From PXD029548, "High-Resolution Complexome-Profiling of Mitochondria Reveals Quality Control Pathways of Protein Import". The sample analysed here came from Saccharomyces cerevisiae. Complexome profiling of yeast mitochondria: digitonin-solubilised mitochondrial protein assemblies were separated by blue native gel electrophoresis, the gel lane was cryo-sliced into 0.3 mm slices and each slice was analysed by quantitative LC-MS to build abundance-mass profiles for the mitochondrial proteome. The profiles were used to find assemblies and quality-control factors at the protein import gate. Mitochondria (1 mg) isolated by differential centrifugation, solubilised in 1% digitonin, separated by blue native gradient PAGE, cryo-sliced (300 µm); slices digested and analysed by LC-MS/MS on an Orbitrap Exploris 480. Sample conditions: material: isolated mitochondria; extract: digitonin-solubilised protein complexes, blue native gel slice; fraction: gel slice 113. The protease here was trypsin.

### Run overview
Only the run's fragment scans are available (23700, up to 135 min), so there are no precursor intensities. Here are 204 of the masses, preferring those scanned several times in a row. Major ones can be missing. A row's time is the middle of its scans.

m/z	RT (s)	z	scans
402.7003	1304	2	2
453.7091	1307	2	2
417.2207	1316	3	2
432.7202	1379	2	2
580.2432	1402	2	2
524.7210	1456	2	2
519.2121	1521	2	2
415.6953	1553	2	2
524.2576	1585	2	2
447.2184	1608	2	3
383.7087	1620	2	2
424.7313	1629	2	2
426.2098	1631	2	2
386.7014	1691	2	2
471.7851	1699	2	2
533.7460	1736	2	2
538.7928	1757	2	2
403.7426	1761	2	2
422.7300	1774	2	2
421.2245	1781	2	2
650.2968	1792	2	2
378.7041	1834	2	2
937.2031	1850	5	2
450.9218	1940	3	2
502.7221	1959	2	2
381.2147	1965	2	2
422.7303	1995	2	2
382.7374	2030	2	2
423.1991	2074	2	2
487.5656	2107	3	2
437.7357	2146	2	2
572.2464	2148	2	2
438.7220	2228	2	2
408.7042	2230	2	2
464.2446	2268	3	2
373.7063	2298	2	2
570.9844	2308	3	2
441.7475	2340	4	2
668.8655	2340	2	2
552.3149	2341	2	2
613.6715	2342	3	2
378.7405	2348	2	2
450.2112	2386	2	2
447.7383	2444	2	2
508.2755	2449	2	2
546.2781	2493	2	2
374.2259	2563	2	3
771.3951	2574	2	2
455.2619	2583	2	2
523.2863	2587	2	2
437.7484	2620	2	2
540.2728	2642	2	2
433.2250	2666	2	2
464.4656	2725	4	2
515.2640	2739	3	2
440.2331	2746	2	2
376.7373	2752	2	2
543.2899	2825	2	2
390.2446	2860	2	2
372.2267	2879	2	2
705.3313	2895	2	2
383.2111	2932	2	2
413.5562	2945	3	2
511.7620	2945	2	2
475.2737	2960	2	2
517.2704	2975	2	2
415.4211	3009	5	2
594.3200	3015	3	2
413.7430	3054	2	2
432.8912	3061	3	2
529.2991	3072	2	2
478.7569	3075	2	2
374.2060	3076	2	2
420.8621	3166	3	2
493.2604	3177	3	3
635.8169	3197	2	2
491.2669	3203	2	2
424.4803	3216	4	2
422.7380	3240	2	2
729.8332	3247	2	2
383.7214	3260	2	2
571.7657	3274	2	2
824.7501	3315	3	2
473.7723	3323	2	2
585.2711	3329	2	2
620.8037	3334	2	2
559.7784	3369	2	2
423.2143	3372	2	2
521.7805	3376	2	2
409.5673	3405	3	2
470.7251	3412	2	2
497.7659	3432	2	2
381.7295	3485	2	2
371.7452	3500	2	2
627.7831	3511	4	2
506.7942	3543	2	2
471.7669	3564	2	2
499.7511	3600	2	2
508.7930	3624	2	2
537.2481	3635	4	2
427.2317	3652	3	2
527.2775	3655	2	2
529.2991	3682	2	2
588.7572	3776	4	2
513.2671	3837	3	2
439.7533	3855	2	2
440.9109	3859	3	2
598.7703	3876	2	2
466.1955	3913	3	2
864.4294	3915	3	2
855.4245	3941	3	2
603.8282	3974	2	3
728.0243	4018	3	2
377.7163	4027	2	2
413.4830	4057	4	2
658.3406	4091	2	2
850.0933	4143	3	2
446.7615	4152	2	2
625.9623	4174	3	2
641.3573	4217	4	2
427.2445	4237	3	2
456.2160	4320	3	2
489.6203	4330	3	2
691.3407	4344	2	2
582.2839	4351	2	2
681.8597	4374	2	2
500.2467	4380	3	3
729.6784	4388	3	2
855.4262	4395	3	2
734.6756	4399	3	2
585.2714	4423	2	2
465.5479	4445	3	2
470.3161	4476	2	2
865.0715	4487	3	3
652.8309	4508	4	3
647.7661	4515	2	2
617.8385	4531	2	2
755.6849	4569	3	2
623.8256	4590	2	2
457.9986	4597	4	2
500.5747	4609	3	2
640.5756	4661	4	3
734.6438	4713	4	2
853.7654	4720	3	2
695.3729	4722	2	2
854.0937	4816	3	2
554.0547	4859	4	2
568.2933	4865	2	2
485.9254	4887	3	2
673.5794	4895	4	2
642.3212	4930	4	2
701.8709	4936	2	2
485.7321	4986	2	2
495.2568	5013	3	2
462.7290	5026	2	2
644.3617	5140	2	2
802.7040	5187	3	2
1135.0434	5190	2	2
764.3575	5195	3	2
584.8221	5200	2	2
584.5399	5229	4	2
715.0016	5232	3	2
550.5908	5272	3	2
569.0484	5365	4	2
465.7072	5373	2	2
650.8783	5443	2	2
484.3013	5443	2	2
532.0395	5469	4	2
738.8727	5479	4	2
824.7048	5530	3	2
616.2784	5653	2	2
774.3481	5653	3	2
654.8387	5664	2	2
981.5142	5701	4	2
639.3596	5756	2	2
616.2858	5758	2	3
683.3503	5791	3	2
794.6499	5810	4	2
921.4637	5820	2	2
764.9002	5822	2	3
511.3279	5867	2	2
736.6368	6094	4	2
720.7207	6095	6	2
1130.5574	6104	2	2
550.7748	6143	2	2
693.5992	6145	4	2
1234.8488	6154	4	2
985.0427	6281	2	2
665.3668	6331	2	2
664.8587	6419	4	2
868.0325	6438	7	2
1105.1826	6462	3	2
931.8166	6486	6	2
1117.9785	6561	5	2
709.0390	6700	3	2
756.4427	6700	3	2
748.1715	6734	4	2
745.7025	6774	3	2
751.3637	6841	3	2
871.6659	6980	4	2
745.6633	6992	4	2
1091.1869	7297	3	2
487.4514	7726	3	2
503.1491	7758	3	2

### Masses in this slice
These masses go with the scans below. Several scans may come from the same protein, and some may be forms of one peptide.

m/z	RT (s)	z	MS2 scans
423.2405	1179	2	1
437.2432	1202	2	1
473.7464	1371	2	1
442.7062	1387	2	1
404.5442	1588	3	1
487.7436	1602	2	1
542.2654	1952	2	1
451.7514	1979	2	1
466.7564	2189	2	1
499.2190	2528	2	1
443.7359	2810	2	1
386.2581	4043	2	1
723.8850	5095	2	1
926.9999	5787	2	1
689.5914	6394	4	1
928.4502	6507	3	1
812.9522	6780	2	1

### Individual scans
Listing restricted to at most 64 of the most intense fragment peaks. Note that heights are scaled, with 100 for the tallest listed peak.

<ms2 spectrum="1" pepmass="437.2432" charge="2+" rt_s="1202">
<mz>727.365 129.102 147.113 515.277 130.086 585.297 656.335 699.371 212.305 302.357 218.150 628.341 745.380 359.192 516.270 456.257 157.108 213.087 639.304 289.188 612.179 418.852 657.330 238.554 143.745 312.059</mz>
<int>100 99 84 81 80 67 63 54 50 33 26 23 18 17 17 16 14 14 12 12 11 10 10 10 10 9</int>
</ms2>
Fragment assignments:
- 727.37: b7
- 129.10: y1-H2O
- 147.11: y1
- 130.09: y1-NH3
- 585.30: b5
- 656.34: b6
- 699.37: y7-H2O
- 218.15: y2
- 628.34: a6
- 359.19: y7 2+
- 456.26: b4
- 639.30: b6-NH3
- 289.19: y3
Proposed sequence: RGLEEAAK
P(correct): 0.99

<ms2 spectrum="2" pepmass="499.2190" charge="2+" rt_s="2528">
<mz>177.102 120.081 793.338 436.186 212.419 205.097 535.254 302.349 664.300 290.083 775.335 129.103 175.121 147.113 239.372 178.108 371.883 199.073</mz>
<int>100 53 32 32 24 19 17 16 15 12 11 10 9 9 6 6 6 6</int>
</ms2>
Fragment assignments:
- 177.10: a2
- 120.08: imm F
- 793.34: y6
- 436.19: y3
- 205.10: b2
- 535.25: y4
- 664.30: y5
- 290.08: int. C(+57.02)E
- 775.34: y6-H2O
- 129.10: y1-H2O
- 147.11: y1
- 178.11: a2 13C
Proposed sequence: GFEEVC(+57.02)EK
P(correct): 0.99

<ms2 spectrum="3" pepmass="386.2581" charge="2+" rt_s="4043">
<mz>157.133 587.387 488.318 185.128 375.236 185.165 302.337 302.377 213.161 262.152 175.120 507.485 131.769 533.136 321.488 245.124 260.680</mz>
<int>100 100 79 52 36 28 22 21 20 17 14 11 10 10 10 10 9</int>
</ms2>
Fragment assignments:
- 157.13: a2
- 587.39: y5
- 488.32: y4
- 185.13: b2
- 375.24: y3
- 185.17: int. LV-CO
- 213.16: int. LV
- 262.15: y2
- 175.12: y1
- 245.12: y2-NH3
Proposed sequence: ALVLLSR
P(correct): 0.99

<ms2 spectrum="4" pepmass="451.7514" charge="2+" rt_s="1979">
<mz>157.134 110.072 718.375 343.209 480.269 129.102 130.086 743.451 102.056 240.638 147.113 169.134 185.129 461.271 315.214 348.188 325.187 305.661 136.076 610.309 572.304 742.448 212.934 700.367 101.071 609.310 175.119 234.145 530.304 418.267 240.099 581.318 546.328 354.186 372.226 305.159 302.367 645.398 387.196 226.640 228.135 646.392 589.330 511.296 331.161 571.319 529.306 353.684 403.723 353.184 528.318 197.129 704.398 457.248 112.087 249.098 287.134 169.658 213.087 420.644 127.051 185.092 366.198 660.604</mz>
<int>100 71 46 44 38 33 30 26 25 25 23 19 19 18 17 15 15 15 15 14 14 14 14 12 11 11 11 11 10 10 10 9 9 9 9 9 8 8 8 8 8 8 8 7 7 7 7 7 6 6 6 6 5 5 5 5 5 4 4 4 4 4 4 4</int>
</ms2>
Fragment assignments:
- 157.13: a2
- 718.38: y6
- 129.10: y1-H2O
- 130.09: y1-NH3
- 102.06: imm E
- 147.11: y1
- 185.13: b2
- 461.27: y4
- 348.19: y3
- 572.30: y5-NH3
- 700.37: y6-H2O
- 101.07: imm Q
- 234.15: y2
- 589.33: y5
- 331.16: y3-NH3
- 571.32: y5-H2O
Proposed sequence: AIEQLNSK
P(correct): 0.99
Likely co-fragmented peptide: RSVHEPVQTGLK, 3+, precursor 450.92. Ions: b3 343.21, y4 418.27, b4 480.27, y5 546.33, b5 609.31, y6 645.40, y7 742.45

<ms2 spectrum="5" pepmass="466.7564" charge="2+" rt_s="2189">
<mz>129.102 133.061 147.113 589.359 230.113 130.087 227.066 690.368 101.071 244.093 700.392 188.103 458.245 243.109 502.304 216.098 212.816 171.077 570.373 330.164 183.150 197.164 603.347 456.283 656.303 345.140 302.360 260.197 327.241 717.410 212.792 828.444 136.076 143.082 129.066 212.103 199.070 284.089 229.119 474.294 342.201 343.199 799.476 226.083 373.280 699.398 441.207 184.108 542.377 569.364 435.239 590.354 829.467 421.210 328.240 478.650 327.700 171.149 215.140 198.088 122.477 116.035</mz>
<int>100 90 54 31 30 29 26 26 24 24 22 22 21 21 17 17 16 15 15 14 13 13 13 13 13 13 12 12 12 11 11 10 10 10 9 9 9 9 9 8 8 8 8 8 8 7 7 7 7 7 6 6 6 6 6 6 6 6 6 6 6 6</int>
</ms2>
Fragment assignments:
- 129.10: y1-H2O
- 147.11: y1
- 589.36: y5
- 130.09: y1-NH3
- 101.07: imm Q
- 700.39: y6-NH3
- 188.10: a2
- 458.25: p-NH3 2+
- 216.10: b2
- 330.16: int. SEL
- 345.14: int. QSE
- 260.20: y2
- 717.41: y6
- 199.07: b2-NH3
- 373.28: y3
- 699.40: y6-H2O
- 198.09: b2-H2O
Proposed sequence: NTQSELIK
P(correct): 0.85
Not ruled out: none of these - 0.15

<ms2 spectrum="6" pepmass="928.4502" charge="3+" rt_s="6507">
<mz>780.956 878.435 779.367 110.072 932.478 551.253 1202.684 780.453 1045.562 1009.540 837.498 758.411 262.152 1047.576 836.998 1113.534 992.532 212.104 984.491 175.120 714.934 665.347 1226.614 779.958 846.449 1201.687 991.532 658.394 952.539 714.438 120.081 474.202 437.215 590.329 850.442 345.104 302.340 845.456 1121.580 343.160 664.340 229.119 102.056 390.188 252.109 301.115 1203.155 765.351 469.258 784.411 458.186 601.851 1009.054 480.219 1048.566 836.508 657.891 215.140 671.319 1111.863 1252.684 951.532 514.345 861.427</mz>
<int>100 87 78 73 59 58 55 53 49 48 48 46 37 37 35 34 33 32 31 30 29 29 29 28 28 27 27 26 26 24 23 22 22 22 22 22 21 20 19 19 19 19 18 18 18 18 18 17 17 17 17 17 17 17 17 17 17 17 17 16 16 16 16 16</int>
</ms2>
Fragment assignments:
- 779.37: b13 2+
- 1113.53: y9
- 984.49: y8
- 175.12: y1
- 1226.61: y10
- 120.08: imm F
- 229.12: b2
- 102.06: imm E
- 469.26: y3
- 784.41: y6
- 671.32: y5
- 861.43: y14-H2O 2+
Proposed sequence: (+27.99)-SLEQDKLSDKEQQLEAELSDFFR
P(correct): 0.20
Not ruled out: S(+27.99)LEQDKLSDKEQQLEAELSDFFR - 0.15; none of these - 0.65
The peaks do not settle the modification site.

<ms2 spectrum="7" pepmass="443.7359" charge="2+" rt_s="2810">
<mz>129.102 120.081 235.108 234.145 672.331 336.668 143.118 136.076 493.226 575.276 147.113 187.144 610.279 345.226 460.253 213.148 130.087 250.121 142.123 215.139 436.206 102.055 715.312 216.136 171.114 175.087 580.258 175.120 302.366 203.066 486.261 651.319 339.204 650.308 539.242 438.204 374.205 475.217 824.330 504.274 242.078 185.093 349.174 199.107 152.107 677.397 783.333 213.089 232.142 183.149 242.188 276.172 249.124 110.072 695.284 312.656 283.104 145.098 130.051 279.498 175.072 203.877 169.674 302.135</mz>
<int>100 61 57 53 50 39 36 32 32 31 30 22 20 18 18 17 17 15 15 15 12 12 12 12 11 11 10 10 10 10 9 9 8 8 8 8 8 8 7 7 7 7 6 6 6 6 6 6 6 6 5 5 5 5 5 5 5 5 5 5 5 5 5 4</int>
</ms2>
Fragment assignments:
- 672.33: y6
- 336.67: y6 2+
- 575.28: y5
- 187.14: a2
- 345.23: y3
- 460.25: y4
- 215.14: b2
- 175.12: y1
- 232.14: y2
Proposed sequence: LTPDDIGR
P(correct): 0.99
Likely co-fragmented peptide: DFKLEDSGSDSK, 3+, precursor 443.21. Ions: y1 147.11, y2 234.15, y3 349.17, y4 436.21, y5 493.23, y6 580.26, y7 695.28, y8 824.33

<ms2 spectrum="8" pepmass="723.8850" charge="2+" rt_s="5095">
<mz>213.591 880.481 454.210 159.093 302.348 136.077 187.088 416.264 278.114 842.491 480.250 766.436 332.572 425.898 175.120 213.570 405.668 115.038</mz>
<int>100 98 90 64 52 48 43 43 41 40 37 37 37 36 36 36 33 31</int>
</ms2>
Fragment assignments:
- 880.48: y7
- 454.21: b4
- 159.09: imm W
- 416.26: y3
- 766.44: y6
- 175.12: y1
Proposed sequence: (-17.03)-QGVWINNVHLQR
P(correct): 0.90

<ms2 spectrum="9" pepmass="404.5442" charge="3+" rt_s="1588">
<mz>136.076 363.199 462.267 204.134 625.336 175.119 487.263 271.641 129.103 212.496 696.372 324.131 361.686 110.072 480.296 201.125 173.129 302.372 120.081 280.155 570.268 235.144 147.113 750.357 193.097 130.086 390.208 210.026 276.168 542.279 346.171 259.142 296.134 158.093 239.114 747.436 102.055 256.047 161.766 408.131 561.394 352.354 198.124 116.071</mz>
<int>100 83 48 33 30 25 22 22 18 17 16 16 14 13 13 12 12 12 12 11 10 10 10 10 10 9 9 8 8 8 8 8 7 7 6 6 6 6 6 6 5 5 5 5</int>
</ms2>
Fragment assignments:
- 136.08: imm Y
- 363.20: y3
- 462.27: y4
- 625.34: y5
- 175.12: y1
- 110.07: imm H
- 570.27: b5-NH3
- 750.36: b6
- 276.17: y2
- 346.17: y3-NH3
- 259.14: y2-NH3
- 296.13: int. THG
- 158.09: y1-NH3
- 239.11: int. TH
Proposed sequence: KTHGYYVSTR
P(correct): 0.99

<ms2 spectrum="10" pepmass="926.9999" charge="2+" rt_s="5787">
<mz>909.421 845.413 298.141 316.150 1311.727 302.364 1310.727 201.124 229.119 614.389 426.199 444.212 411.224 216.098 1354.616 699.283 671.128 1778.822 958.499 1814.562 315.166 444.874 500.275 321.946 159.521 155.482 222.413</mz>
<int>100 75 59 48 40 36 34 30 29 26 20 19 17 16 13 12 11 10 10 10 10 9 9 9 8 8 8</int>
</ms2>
Fragment assignments:
- 298.14: b3-H2O
- 316.15: b3
- 1311.73: y11 13C
- 1310.73: y11
- 201.12: a2
- 229.12: b2
- 614.39: y5
- 426.20: b4-H2O
- 444.21: b4
- 315.17: int. SQV
Proposed sequence: (+27.99)-SLSQVPEDEILPELKK
P(correct): 0.30
Not ruled out: S(+27.99)LSQVPEDEILPELKK - 0.05; none of these - 0.65
The peaks do not settle the modification site.

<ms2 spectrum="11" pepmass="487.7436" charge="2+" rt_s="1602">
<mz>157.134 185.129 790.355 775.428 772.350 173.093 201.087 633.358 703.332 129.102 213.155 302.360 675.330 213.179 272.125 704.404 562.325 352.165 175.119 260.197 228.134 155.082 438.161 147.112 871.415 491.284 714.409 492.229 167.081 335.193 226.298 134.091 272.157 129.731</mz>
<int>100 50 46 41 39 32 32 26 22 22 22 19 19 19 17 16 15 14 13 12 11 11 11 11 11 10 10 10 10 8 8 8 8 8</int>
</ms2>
Fragment assignments:
- 157.13: a2
- 185.13: b2
- 790.36: y7
- 772.35: y7-H2O
- 703.33: y6
- 129.10: y1-H2O
- 352.17: y6 2+
- 147.11: y1
- 492.23: y4
- 272.16: b3
Proposed sequence: ALSPNETS(+27.99)K
P(correct): 0.50
Not ruled out: ALSPNET(+27.99)SK - 0.30; none of these - 0.20
The peaks do not settle the modification site.

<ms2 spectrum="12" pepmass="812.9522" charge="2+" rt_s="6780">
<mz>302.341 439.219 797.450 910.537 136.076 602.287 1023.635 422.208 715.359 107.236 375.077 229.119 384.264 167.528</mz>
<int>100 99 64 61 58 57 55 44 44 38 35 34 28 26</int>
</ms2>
Fragment assignments:
- 439.22: b4
- 797.45: y7
- 910.54: y8
- 136.08: imm Y
- 602.29: b5
- 1023.64: y9
- 715.36: b6
- 229.12: int. ID
Proposed sequence: (-17.03)-QVIDYILLELSAHK
P(correct): 0.90

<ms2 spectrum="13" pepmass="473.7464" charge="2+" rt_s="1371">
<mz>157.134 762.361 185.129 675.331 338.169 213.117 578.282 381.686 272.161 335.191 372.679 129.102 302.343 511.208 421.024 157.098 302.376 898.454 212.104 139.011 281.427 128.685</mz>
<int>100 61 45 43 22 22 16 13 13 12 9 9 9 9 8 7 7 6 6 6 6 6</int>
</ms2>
Fragment assignments:
- 157.13: a2
- 762.36: y7
- 185.13: b2
- 675.33: y6
- 338.17: y6 2+
- 578.28: y5
- 381.69: y7 2+
- 272.16: b3
- 335.19: y3
- 372.68: y7-H2O 2+
- 129.10: y1-H2O
- 212.10: int. PN
Proposed sequence: ALSPNETSK
P(correct): 0.99

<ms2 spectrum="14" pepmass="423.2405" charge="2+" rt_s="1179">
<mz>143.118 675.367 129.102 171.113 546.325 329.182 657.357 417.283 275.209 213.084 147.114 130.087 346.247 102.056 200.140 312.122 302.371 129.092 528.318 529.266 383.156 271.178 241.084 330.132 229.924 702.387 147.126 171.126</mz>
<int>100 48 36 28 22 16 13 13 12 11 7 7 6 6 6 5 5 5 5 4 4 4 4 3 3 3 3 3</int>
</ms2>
Fragment assignments:
- 143.12: a2
- 675.37: y6
- 129.10: y1-H2O
- 171.11: b2
- 546.33: y5
- 329.18: y6-H2O 2+
- 657.36: y6-H2O
- 417.28: y4
- 275.21: y2
- 147.11: y1
- 130.09: y1-NH3
- 346.25: y3
- 102.06: imm E
- 200.14: int. AK
- 312.12: int. EEA-H2O
- 528.32: y5-H2O
- 271.18: int. AAK
- 330.13: int. EEA
Proposed sequence: GLEEAAKK
P(correct): 0.99

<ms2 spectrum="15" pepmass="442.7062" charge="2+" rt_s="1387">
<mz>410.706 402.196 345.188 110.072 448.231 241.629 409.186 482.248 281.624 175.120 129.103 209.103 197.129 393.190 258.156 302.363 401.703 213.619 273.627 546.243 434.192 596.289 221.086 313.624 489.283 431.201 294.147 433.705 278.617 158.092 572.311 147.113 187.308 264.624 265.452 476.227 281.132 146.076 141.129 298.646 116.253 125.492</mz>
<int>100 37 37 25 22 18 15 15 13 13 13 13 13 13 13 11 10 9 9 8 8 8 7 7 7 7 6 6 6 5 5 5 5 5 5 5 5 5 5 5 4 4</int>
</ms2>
Fragment assignments:
- 410.71: p-CH4SO 2+
- 345.19: y3-CH4SO
- 110.07: imm H
- 448.23: a4
- 241.63: y4-CH4SO 2+
- 409.19: y3
- 482.25: y4-CH4SO
- 175.12: y1
- 197.13: a2
- 258.16: y2-CH4SO
- 273.63: y4 2+
- 546.24: y4
- 434.19: p-NH3 2+
- 596.29: y5-CH4SO
- 433.71: p-H2O 2+
- 158.09: y1-NH3
- 264.62: y4-H2O 2+
- 476.23: b4
Proposed sequence: (-17.03)-QLNHSM(+15.99)R
P(correct): 0.95

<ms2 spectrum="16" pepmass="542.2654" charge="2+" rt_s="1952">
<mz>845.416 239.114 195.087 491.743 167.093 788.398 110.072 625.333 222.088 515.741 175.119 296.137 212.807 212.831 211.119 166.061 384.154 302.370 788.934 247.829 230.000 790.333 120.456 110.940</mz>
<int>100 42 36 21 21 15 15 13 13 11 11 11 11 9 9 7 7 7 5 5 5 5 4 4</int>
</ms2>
Fragment assignments:
- 845.42: y7
- 239.11: b2
- 195.09: int. HG
- 491.74: y8 2+
- 167.09: int. HG-CO
- 788.40: y6
- 110.07: imm H
- 625.33: y5
- 175.12: y1
- 296.14: b3
- 211.12: a2
Proposed sequence: THGYYVSTR
P(correct): 0.99

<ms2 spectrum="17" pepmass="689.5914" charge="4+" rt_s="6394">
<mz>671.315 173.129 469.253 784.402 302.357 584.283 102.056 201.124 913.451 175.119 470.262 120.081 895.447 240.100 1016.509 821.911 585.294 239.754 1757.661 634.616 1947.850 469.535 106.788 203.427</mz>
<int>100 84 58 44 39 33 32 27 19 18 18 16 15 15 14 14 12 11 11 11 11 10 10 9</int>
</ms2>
Fragment assignments:
- 671.32: y5
- 173.13: a2
- 469.25: y3
- 784.40: y6
- 584.28: y4
- 102.06: imm E
- 201.12: b2
- 913.45: y7
- 175.12: y1
- 120.08: imm F
- 895.45: y7-H2O
- 1016.51: b9
- 821.91: b14 2+
Proposed sequence: SLEQDKLSDKEQQLEAELSDFFR
P(correct): 0.90

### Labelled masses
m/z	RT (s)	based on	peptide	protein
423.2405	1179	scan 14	GLEEAAKK	MRP4
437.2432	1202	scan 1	RGLEEAAK	MRP4
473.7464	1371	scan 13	ALSPNETSK	MRP4
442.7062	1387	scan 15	(-17.03)-QLNHSM(+15.99)R	MRP4
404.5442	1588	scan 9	KTHGYYVSTR	MRP4
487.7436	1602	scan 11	ALSPNETS(+27.99)K (only a guess)	MRP4, if the peptide is right
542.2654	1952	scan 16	THGYYVSTR	MRP4
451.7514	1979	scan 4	AIEQLNSK	MEF1
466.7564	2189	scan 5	NTQSELIK	KOG1
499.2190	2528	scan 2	GFEEVC(+57.02)EK	MEF1
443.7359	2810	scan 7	LTPDDIGR	MEF1
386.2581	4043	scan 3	ALVLLSR	KOG1
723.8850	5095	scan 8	(-17.03)-QGVWINNVHLQR	KOG1
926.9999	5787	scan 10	(+27.99)-SLSQVPEDEILPELKK (only a guess)	MRP4, if the peptide is right
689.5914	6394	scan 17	SLEQDKLSDKEQQLEAELSDFFR	MRP4
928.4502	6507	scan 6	(+27.99)-SLEQDKLSDKEQQLEAELSDFFR (only a guess)	MRP4, if the peptide is right
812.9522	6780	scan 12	(-17.03)-QVIDYILLELSAHK	KOG1

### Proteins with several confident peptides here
- Scans 1, 9, 13, 14, 15, 16 and 17: 7 peptides of Small ribosomal subunit protein uS2m (MRP4, P32902). These scans cover residues 76-98, 150-156, 257-274 and 305-313 of its 394 residues. Scans 6, 10 and 11 may belong here too.
- Scans 2, 4 and 7: 3 peptides of Elongation factor G, mitochondrial (MEF1, P25039). These scans cover residues 59-66, 214-221 and 608-615 of its 761 residues.
- Scans 3, 5, 8 and 12: 4 peptides of Target of rapamycin complex 1 subunit KOG1 (KOG1, P38873). These scans cover residues 570-576, 626-633, 988-1001 and 1401-1412 of its 1557 residues.